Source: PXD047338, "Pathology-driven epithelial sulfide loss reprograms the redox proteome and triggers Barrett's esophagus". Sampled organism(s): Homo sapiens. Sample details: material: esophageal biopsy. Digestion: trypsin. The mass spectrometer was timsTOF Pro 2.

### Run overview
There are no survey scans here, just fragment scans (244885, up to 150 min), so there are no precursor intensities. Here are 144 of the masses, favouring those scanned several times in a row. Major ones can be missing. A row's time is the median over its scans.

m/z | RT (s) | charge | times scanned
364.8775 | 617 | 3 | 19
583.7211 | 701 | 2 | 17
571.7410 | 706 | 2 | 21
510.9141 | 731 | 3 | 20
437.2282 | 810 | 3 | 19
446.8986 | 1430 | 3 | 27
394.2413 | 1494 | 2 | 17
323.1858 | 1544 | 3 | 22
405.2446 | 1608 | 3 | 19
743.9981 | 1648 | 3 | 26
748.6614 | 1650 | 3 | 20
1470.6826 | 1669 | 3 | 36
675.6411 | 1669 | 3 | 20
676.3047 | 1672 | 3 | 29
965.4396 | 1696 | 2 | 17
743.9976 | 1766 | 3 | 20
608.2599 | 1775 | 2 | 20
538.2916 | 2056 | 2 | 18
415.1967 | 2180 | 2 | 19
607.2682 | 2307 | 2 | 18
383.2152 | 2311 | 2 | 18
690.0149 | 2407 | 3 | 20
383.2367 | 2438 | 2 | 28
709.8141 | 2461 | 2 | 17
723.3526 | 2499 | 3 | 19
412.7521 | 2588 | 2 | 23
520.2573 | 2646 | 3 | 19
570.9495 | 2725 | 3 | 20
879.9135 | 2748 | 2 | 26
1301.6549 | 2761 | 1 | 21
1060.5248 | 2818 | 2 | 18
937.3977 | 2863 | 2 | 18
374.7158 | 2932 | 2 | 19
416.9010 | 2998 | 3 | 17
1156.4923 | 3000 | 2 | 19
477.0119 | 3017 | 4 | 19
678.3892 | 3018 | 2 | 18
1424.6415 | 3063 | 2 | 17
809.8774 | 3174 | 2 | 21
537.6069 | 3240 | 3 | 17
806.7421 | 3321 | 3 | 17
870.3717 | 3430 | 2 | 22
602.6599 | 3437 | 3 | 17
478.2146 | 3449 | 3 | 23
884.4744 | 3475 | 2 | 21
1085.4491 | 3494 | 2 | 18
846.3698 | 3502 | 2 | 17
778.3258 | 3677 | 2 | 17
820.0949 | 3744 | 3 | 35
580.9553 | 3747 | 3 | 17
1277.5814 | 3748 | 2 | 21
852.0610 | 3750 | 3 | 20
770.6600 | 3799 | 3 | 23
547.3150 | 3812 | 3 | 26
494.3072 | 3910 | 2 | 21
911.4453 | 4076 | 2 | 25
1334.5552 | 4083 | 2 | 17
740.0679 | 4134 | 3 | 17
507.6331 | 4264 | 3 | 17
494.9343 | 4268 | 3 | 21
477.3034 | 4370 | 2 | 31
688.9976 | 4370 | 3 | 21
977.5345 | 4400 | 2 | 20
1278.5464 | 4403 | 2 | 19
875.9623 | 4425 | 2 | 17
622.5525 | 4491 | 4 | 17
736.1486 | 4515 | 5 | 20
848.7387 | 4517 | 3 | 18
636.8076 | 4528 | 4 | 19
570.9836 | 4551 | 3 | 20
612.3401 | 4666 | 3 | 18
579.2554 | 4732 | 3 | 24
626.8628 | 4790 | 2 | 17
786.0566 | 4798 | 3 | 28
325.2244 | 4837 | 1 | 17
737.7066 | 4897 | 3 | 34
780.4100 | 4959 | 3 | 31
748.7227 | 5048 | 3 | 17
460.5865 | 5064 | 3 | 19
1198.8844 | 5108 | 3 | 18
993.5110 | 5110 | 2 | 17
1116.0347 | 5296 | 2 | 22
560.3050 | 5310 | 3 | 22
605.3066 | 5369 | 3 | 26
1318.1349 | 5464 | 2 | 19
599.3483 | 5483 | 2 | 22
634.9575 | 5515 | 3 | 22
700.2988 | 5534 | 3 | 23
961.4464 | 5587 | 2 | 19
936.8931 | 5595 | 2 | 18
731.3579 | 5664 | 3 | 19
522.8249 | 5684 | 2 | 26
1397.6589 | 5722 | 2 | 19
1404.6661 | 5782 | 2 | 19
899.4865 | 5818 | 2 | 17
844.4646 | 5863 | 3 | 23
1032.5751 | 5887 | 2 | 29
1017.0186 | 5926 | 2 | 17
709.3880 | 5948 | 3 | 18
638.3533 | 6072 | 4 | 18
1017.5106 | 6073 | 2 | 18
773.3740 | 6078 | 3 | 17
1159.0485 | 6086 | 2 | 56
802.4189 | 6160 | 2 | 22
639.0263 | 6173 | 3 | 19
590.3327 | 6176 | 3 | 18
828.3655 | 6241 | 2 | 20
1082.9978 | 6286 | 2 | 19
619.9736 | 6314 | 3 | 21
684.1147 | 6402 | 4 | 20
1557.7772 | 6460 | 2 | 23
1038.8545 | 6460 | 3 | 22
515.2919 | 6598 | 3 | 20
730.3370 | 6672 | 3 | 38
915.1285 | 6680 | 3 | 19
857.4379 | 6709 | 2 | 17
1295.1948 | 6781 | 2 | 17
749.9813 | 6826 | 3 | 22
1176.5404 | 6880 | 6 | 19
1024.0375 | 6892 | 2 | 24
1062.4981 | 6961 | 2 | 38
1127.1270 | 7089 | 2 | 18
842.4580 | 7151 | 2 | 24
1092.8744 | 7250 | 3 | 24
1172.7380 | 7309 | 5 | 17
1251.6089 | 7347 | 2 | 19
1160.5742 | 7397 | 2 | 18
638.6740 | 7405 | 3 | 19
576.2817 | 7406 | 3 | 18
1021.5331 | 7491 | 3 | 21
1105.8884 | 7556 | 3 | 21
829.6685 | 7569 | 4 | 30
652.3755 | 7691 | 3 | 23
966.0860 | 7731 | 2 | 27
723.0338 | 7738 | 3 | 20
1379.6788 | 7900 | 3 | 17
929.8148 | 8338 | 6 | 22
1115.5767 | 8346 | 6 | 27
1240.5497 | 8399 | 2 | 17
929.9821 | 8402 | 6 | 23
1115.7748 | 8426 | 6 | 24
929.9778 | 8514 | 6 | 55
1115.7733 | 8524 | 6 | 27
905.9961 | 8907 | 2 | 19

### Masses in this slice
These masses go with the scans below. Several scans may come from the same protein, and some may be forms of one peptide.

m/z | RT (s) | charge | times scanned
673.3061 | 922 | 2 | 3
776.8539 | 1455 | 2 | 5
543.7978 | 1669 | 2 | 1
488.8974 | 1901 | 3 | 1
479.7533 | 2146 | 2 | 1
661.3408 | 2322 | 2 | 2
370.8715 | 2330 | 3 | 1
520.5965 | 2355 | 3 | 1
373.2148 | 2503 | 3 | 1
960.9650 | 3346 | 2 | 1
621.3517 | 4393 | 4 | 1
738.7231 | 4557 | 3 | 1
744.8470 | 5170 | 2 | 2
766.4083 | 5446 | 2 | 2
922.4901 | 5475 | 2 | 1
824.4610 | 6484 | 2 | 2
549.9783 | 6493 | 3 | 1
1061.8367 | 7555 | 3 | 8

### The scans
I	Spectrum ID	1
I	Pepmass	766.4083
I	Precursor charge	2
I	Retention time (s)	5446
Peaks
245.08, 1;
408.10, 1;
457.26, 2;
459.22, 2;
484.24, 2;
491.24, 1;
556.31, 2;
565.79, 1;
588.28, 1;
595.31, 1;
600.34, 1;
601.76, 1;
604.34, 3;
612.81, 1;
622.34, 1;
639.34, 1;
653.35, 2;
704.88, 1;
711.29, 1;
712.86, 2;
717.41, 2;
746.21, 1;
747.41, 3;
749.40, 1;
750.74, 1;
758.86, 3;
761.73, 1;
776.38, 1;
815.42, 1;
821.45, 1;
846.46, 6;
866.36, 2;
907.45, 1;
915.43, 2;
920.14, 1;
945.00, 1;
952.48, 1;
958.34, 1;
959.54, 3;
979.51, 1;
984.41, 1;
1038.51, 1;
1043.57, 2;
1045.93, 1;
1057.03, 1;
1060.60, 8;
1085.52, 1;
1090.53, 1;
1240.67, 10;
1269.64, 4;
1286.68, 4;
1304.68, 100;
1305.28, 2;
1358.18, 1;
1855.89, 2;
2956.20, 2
Assignment: NIPM(+15.99)TLELLQSTR [0.99]
From: Transcription elongation factor A protein 1 (TCEA1, P23193)
Assigned peaks: {"604.34": "y5", "717.41": "y6", "846.46": "y7", "959.54": "y8", "1060.60": "y9", "1304.68": "y11", "1043.57": "y9-17", "595.31": "y10-18^2", "457.26": "internal-TLEL"}

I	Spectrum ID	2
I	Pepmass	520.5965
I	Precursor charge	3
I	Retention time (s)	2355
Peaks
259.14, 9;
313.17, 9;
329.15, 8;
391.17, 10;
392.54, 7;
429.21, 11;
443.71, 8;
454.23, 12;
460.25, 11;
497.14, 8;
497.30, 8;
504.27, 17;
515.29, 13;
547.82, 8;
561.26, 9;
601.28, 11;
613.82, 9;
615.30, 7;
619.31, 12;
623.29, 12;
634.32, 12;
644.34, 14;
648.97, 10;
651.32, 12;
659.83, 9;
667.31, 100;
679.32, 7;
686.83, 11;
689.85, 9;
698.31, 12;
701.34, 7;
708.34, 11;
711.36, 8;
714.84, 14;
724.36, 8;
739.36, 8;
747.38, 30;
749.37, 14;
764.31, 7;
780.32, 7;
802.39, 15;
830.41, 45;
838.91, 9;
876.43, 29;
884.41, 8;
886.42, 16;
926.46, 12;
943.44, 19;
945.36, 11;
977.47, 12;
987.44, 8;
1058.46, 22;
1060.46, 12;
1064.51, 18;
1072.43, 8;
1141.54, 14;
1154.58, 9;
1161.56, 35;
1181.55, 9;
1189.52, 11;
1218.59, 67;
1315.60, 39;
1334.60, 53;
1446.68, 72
Assignment: LLDGPSTEKDLDEK [0.99]
From: Transcription elongation factor A protein 1 (TCEA1, P23193)
Assigned peaks: {"504.27": "y4", "747.38": "y6", "876.43": "y7", "977.47": "y8", "1064.51": "y9", "1161.56": "y10", "1218.59": "y11", "667.31": "y12^2", "1446.68": "y13", "601.28": "y5-18", "1315.60": "y12-18", "714.84": "y13-18^2", "634.32": "b12-17^2"}

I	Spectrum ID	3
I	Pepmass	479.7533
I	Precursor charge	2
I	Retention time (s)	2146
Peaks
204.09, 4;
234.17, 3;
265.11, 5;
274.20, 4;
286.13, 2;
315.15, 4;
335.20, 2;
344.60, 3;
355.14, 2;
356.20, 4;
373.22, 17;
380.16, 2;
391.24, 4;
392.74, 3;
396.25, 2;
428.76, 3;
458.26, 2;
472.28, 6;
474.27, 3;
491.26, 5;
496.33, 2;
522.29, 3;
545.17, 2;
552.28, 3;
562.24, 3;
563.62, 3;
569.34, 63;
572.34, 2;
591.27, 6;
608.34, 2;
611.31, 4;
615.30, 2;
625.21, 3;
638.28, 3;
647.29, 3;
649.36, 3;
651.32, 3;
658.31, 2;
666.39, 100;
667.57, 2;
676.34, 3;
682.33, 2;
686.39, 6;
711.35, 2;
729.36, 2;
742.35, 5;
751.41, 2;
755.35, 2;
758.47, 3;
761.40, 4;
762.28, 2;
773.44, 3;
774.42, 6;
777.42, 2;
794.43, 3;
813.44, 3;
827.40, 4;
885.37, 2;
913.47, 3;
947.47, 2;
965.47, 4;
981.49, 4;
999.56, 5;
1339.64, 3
Assignment: YEPPVPTR [0.98]
From: 26S proteasome regulatory subunit 4 (PSMC1, P62191)
Assigned peaks: {"373.22": "y3", "472.28": "y4", "569.34": "y5", "666.39": "y6", "356.20": "y3-17", "649.36": "y6-17", "777.42": "y7-18", "265.11": "a2"}

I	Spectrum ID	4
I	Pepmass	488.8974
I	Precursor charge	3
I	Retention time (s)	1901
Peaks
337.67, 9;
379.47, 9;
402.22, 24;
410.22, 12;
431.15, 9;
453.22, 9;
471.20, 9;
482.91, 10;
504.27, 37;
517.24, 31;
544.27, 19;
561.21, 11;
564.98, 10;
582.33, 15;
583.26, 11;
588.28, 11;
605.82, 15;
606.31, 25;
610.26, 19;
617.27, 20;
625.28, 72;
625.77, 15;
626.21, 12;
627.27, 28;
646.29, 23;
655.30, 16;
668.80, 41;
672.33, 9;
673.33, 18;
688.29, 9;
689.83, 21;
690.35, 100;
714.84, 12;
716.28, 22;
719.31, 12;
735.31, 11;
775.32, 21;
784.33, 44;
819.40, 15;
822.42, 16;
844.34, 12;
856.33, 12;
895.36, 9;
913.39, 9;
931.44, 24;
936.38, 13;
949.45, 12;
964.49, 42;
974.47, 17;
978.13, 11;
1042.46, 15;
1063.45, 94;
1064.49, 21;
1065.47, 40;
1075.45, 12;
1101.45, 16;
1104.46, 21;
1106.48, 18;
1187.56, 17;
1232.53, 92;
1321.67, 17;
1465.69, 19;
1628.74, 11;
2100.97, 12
Assignment: SKWDEEWDKNK [0.99]
From: Clathrin interactor 1 (CLINT1, Q14677)
Assigned peaks: {"504.27": "y4", "690.35": "y5", "819.40": "y6", "1063.45": "y8", "625.28": "y9^2", "402.22": "b3", "517.24": "b4", "646.29": "b5", "775.32": "b6", "673.33": "y5-17", "1232.53": "y9-17", "431.15": "internal-WDE"}

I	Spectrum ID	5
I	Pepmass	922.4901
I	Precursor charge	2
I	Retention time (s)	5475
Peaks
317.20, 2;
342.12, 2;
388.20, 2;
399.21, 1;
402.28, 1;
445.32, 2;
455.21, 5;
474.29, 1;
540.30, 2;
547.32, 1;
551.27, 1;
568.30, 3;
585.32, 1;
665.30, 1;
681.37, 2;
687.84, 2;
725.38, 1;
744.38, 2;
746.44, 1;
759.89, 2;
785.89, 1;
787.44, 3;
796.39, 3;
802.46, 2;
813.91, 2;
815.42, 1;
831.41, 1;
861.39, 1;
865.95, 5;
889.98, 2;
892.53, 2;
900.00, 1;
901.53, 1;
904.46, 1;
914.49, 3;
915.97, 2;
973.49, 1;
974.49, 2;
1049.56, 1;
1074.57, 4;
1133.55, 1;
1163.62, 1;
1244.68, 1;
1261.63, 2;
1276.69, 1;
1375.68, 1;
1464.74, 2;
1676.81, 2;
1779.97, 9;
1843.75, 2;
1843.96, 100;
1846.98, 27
Assignment: IPDEIIDM(+15.99)VKEEVVAK [0.90]
From: U6 snRNA-associated Sm-like protein LSm4 (LSM4, Q9Y4Z0)
Assigned peaks: {"802.46": "y7", "901.53": "y8", "1163.62": "y10", "1276.69": "y11", "759.89": "y13^2", "865.95": "y15^2", "455.21": "b4", "568.30": "b5", "813.91": "b14^2", "540.30": "a5", "1843.96": "p"}

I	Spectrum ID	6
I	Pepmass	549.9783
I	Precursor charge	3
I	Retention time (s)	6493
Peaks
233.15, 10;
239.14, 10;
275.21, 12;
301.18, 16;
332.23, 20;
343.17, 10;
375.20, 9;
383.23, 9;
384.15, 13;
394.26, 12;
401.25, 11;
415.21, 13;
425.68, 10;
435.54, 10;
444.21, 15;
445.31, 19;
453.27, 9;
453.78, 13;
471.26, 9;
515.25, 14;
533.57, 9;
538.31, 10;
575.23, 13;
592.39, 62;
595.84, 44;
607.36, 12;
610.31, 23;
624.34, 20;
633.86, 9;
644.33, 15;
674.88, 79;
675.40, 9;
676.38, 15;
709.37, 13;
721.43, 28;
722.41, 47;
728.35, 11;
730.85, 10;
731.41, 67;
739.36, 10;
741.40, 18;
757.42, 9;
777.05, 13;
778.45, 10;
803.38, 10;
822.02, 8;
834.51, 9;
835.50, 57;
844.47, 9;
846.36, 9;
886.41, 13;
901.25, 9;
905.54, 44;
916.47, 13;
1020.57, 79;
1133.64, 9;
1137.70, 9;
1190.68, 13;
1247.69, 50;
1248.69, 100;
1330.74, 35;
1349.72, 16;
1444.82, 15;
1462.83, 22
Assignment: SVLTGGLDALEFIGKK [0.99]
From: Protein NOXP20 (FAM114A1, Q8IWE2)
Assigned peaks: {"275.21": "y2", "332.23": "y3", "445.31": "y4", "592.39": "y5", "721.43": "y6", "834.51": "y7", "905.54": "y8", "453.27": "y8^2", "1020.57": "y9", "1133.64": "y10", "1190.68": "y11", "595.84": "y11^2", "1247.69": "y12", "624.34": "y12^2", "674.88": "y13^2", "731.41": "y14^2", "1330.74": "y13-18", "1444.82": "y14-17", "722.41": "y14-18^2", "383.23": "b4-18"}

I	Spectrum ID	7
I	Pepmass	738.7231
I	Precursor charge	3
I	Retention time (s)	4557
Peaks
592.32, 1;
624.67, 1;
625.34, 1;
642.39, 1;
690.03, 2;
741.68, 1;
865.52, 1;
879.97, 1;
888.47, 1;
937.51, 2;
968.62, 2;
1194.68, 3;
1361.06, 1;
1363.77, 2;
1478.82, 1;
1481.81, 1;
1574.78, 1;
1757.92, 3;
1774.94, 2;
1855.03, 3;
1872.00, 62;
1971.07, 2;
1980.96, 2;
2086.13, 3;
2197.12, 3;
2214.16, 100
Assignment: SGVPVSLVKALGFEAAESSLTK with an aluminium ion in place of three protons (+23.958 Da) (unlocalised) [0.40]; AKELNVMFIETSAKAGYNVK at M+1 [0.10]; other [0.50]
The fragments do not clearly separate these candidates.
From: BPI fold-containing family B member 1 (BPIFB1, Q8TDL5), if the peptide is right
Assigned peaks for the first candidate: {"1574.78": "y15", "1774.94": "y17", "937.51": "y18^2", "1971.07": "y19", "1757.92": "y17-17", "2214.16": "p"}

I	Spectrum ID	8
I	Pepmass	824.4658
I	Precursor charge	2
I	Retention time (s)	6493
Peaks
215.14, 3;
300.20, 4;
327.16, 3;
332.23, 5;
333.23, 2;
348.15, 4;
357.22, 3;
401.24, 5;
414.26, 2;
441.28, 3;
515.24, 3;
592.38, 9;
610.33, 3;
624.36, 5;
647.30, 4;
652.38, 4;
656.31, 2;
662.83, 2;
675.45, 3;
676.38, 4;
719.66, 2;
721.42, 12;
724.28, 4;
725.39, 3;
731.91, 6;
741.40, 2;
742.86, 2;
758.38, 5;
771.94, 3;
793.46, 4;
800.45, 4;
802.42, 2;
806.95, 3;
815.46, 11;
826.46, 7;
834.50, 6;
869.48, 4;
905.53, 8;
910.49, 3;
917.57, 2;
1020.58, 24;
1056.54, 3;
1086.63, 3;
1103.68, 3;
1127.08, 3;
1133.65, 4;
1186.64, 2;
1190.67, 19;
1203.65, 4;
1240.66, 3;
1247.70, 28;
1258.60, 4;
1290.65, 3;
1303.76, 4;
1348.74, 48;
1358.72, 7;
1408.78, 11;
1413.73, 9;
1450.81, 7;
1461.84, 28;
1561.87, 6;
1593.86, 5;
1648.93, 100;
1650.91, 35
The same neutral mass as scan 6, at another charge and at about the same time. The peaks in common include that scan's y6, y7, y8, y9, y10, y11, y12 and y12^2.
Assignment: SVLTGGLDALEFIGKK [0.99]
From: Protein NOXP20 (FAM114A1, Q8IWE2)
Assigned peaks: {"332.23": "y3", "592.38": "y5", "721.42": "y6", "834.50": "y7", "905.53": "y8", "1020.58": "y9", "1133.65": "y10", "1190.67": "y11", "1247.70": "y12", "624.36": "y12^2", "1348.74": "y13", "1461.84": "y14", "401.24": "b4", "1056.54": "b11", "771.94": "y15-18^2", "725.39": "b8-18", "815.46": "p-18^2", "215.14": "internal-LT"}

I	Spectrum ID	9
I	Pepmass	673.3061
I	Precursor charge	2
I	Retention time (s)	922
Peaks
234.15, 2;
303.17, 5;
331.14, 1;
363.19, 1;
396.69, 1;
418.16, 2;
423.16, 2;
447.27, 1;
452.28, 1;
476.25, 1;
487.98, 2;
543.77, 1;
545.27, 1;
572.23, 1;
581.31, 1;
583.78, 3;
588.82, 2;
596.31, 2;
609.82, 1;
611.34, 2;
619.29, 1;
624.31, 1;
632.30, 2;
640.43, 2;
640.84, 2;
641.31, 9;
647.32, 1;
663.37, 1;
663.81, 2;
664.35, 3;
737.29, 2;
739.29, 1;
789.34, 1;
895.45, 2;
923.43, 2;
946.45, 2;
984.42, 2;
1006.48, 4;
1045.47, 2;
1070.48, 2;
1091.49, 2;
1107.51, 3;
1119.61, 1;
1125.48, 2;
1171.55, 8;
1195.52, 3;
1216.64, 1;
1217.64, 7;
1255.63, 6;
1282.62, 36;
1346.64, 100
Assignment: M(+15.99)KM(+15.99)GQEFVESK [0.90]
From: Actin-binding protein WASF2 (WASF2, Q9Y6W5)
Assigned peaks: {"234.15": "y2", "363.19": "y3", "1070.48": "y9", "737.29": "b6", "1006.48": "y9-64", "641.31": "p-64^2"}

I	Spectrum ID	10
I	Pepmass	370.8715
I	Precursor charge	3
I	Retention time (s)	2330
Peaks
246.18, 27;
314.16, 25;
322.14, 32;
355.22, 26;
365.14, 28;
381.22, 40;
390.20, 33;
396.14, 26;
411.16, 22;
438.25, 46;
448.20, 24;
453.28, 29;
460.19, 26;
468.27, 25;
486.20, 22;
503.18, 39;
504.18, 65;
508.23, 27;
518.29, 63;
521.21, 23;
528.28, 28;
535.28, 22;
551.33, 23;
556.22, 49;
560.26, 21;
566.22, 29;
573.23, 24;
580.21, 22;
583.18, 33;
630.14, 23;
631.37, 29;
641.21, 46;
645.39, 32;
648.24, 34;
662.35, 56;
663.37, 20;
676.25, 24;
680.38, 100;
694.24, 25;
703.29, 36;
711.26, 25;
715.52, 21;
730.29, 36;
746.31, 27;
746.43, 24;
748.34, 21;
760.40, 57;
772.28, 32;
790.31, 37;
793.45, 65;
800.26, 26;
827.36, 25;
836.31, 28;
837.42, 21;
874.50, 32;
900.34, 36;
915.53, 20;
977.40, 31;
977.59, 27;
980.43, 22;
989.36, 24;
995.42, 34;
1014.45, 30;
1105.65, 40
Assignment: VM(+15.99)ALELGPHK [0.99]
From: L-xylulose reductase (DCXR, Q7Z4W1)
Assigned peaks: {"381.22": "y3", "438.25": "y4", "551.33": "y5", "680.38": "y6", "793.45": "y7", "662.35": "y6-18"}

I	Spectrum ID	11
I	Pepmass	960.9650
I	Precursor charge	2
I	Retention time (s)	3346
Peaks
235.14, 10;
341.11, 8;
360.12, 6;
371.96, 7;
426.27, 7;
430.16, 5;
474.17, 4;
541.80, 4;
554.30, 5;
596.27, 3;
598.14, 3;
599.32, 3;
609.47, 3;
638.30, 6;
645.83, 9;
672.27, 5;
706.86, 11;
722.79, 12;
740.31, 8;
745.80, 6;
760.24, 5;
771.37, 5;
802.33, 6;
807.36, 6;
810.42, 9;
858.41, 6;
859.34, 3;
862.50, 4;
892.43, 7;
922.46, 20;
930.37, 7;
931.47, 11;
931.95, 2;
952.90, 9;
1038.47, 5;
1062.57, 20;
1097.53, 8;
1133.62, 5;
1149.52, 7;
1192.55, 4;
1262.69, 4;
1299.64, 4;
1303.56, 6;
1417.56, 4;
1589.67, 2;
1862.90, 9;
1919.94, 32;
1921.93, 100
Assignment: (+42.01)-SGDGATEQAAEYVPEKVK [0.90]
From: Cleavage stimulation factor subunit 3 (CSTF3, Q12996)
Assigned peaks: {"862.50": "y7", "1062.57": "y9", "1133.62": "y10", "810.42": "y15^2", "430.16": "b5", "859.34": "b9", "930.37": "b10", "341.11": "b4-18", "1303.56": "b13-18"}

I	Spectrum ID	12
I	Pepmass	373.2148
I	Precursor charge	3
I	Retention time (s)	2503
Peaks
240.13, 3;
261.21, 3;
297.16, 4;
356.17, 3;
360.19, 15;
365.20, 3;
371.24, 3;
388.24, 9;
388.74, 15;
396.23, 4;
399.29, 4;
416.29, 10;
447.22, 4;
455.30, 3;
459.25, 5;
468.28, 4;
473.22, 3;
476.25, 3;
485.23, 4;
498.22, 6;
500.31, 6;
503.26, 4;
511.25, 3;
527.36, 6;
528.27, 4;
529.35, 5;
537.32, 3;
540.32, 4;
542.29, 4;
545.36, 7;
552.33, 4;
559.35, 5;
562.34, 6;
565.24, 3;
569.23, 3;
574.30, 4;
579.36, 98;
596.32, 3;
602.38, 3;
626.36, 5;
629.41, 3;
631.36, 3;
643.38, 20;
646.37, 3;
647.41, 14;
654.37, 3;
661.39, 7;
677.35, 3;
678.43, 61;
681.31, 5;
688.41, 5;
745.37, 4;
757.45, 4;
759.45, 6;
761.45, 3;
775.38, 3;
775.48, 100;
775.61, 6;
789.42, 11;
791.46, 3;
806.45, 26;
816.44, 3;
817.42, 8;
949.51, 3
Assignment: ADGVPVYLKR [0.90]
From: Cytochrome c oxidase subunit 7A2-like, mitochondrial (COX7A2L, O14548)
Assigned peaks: {"416.29": "y3", "579.36": "y4", "678.43": "y5", "775.48": "y6", "562.34": "y4-17", "661.39": "y5-17", "360.19": "internal-PVY"}

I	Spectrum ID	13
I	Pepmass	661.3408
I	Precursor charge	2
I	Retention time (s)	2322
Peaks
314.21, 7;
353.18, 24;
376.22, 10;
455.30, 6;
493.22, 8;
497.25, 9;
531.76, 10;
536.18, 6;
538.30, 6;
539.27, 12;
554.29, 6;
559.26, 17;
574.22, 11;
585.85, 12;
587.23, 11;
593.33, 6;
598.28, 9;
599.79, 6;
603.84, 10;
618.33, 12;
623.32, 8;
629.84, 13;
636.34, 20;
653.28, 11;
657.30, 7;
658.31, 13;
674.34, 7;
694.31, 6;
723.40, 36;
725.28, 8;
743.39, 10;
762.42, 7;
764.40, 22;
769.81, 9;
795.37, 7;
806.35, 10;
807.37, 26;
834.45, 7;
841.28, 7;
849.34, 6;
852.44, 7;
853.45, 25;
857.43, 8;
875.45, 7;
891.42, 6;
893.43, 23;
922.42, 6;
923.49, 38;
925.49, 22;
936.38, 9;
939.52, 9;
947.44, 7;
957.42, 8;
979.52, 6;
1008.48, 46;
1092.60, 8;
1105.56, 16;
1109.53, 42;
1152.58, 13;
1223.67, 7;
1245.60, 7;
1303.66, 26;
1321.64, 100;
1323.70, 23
Assignment: VLTDEQYQAVR [0.99]
From: Apoptosis-associated speck-like protein containing a CARD (PYCARD, Q9ULZ3)
Assigned peaks: {"636.34": "y5", "764.40": "y6", "893.43": "y7", "1008.48": "y8", "1109.53": "y9", "314.21": "b3", "875.45": "y7-18"}

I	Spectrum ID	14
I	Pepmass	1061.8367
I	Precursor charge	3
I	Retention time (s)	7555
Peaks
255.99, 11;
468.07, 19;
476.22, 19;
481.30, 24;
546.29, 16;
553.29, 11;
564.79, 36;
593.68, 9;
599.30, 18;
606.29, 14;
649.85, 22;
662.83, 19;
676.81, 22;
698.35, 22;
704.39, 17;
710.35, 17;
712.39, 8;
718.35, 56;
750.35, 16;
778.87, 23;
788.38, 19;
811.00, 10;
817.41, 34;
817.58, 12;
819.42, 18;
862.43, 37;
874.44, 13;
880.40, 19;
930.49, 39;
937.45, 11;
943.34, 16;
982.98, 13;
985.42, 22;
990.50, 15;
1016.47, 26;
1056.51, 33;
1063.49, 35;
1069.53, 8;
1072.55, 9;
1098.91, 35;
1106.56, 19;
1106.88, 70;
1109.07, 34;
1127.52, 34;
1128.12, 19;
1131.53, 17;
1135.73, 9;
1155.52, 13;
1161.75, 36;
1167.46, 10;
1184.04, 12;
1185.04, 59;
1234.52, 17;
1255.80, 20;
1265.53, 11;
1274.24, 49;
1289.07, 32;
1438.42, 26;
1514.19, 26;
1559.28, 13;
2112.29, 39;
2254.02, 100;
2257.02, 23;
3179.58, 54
Assignment: AFADALEVIPMALSENSGM(+15.99)NPIQTM(+31.99)TEVR [0.30]; AFADALEVIPM(+15.99)ALSENSGMNPIQTM(+31.99)TEVR [0.05]; other [0.65]
Positional isomers that this scan does not fully resolve.
From: T-complex protein 1 subunit epsilon (CCT5, P48643), if the peptide is right
Assigned peaks for the first candidate: {"1106.56": "y9", "2254.02": "y20", "1127.52": "y20^2", "1184.04": "y21^2", "476.22": "b5", "718.35": "b7", "817.41": "b8", "930.49": "b9", "750.35": "y6-18"}

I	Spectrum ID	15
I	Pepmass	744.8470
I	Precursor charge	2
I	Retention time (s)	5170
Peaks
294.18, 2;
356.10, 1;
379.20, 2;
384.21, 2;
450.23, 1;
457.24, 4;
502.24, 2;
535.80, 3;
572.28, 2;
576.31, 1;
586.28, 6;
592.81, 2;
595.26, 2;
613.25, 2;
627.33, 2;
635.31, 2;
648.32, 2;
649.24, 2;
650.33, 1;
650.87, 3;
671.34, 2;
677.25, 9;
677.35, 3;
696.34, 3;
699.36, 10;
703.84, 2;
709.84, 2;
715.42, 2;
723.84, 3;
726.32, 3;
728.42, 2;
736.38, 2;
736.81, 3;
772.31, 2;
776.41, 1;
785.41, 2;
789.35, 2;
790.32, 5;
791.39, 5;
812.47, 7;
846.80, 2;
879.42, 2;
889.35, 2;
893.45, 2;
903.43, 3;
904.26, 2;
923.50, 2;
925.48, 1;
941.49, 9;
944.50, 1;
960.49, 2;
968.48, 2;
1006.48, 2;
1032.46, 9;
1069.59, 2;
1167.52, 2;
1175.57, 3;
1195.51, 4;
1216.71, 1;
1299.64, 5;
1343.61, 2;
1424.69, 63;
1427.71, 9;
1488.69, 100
Assignment: (+42.01)-M(+15.99)DDKELIEYFK [0.99]
From: Translation initiation factor eIF2B subunit alpha (EIF2B1, Q14232)
Assigned peaks: {"294.18": "y2", "457.24": "y3", "586.28": "y4", "812.47": "y6", "941.49": "y7", "1069.59": "y8", "592.81": "y9^2", "1299.64": "y10", "650.33": "y10^2", "677.25": "b5", "790.32": "b6", "903.43": "b7", "1032.46": "b8", "1195.51": "b9", "923.50": "y7-18", "613.25": "b5-64", "772.31": "b6-18", "1167.52": "a9", "1488.69": "p"}

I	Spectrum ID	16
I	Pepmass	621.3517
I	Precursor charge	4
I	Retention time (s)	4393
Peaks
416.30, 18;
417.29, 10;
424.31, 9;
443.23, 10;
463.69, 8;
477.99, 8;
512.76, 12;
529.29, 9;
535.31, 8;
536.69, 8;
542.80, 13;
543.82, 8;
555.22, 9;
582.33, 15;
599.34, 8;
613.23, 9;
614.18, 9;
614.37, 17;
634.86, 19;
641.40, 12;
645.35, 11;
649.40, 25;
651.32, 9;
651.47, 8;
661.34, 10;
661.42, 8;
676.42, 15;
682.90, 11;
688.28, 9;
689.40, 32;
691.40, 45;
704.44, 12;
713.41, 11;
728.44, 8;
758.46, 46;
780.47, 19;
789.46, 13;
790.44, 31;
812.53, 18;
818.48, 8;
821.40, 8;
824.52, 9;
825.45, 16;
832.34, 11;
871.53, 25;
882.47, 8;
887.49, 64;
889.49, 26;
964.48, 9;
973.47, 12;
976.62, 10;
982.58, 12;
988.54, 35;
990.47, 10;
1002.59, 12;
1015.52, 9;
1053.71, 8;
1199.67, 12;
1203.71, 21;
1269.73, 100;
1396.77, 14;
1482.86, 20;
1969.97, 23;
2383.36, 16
Assignment: AKRPLM(+15.99)VLGSQALLTPTSADKLR [0.90]
From: 2-hydroxyacyl-CoA lyase 2 (ILVBL, A1L0T0)
Assigned peaks: {"416.30": "y3", "689.40": "y6", "790.44": "y7", "887.49": "y8", "988.54": "y9", "713.41": "b6", "982.58": "b9", "535.31": "b10^2", "599.34": "b11^2", "634.86": "b12^2", "691.40": "b13^2", "542.80": "y10-17^2", "1396.77": "y13-17", "789.46": "b15-18^2"}

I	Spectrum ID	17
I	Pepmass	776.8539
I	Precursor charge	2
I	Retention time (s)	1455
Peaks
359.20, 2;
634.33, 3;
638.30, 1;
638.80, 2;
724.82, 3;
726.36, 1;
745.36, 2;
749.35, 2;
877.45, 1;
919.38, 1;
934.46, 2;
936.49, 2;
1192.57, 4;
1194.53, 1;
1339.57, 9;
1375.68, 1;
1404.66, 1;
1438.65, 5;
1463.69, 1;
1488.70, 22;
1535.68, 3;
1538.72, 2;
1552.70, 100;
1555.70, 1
Assignment: NVM(+15.99)EEGKDFQPSR [0.99]
From: Coatomer subunit beta' (COPB2, P35606)
Assigned peaks: {"359.20": "y3", "634.33": "y5", "749.35": "y6", "877.45": "y7", "934.46": "y8", "1192.57": "y10", "1339.57": "y11", "1438.65": "y12", "919.38": "b8", "1194.53": "b10", "1552.70": "p"}

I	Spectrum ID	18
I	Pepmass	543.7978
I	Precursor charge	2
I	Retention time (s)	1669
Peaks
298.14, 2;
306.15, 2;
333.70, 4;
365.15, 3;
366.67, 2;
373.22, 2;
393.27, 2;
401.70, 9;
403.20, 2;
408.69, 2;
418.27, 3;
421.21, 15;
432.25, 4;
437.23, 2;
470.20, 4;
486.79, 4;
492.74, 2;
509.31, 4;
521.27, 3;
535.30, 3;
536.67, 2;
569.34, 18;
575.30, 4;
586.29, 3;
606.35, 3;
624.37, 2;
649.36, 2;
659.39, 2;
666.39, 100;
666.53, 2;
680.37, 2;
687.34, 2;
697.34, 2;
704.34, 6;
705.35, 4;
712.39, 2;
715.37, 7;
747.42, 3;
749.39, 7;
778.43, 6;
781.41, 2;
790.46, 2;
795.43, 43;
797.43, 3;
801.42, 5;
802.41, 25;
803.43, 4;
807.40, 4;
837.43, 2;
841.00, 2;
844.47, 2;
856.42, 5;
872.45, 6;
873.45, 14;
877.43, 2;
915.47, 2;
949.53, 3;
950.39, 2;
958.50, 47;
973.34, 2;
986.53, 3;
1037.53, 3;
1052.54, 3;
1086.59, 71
Relative to scan 3, this peptide measures about 128.09 Da heavier. Recurring here: that scan's y3, y5 and y6.
Assignment: KYEPPVPTR [0.99]
From: 26S proteasome regulatory subunit 4 (PSMC1, P62191)
Assigned peaks: {"373.22": "y3", "569.34": "y5", "666.39": "y6", "333.70": "y6^2", "795.43": "y7", "958.50": "y8", "421.21": "b3", "649.36": "y6-17", "697.34": "b6-17", "1086.59": "p"}

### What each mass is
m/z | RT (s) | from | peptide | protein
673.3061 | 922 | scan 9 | M(+15.99)KM(+15.99)GQEFVESK | WASF2
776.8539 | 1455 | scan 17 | NVM(+15.99)EEGKDFQPSR | COPB2
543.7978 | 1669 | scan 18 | KYEPPVPTR | PSMC1
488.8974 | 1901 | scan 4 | SKWDEEWDKNK | CLINT1
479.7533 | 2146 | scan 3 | YEPPVPTR | PSMC1
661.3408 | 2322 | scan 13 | VLTDEQYQAVR | PYCARD
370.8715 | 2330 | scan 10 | VM(+15.99)ALELGPHK | DCXR
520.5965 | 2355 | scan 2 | LLDGPSTEKDLDEK | TCEA1
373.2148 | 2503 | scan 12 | ADGVPVYLKR | COX7A2L
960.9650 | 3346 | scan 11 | (+42.01)-SGDGATEQAAEYVPEKVK | CSTF3
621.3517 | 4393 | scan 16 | AKRPLM(+15.99)VLGSQALLTPTSADKLR | ILVBL
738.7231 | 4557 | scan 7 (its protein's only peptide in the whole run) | SGVPVSLVKALGFEAAESSLTK with an aluminium ion in place of three protons (+23.958 Da); the site is not settled (only a guess) | BPIFB1, if the peptide is right (rests on one peptide)
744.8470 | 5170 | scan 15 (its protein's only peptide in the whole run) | (+42.01)-M(+15.99)DDKELIEYFK | EIF2B1 (rests on one peptide)
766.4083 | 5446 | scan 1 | NIPM(+15.99)TLELLQSTR | TCEA1
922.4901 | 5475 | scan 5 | IPDEIIDM(+15.99)VKEEVVAK | LSM4
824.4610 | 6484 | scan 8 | SVLTGGLDALEFIGKK | FAM114A1
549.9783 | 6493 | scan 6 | SVLTGGLDALEFIGKK | FAM114A1
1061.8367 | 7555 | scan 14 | AFADALEVIPMALSENSGM(+15.99)NPIQTM(+31.99)TEVR (only a guess) | CCT5, if the peptide is right

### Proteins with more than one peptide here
- Scans 1 and 2: 2 peptides of Transcription elongation factor A protein 1 (TCEA1, P23193). These scans cover residues 33-45 and 76-89 of its 301 residues.
- Scans 3 and 18: 2 peptides of 26S proteasome regulatory subunit 4 (PSMC1, P62191). These scans cover residues 24-32 of its 440 residues.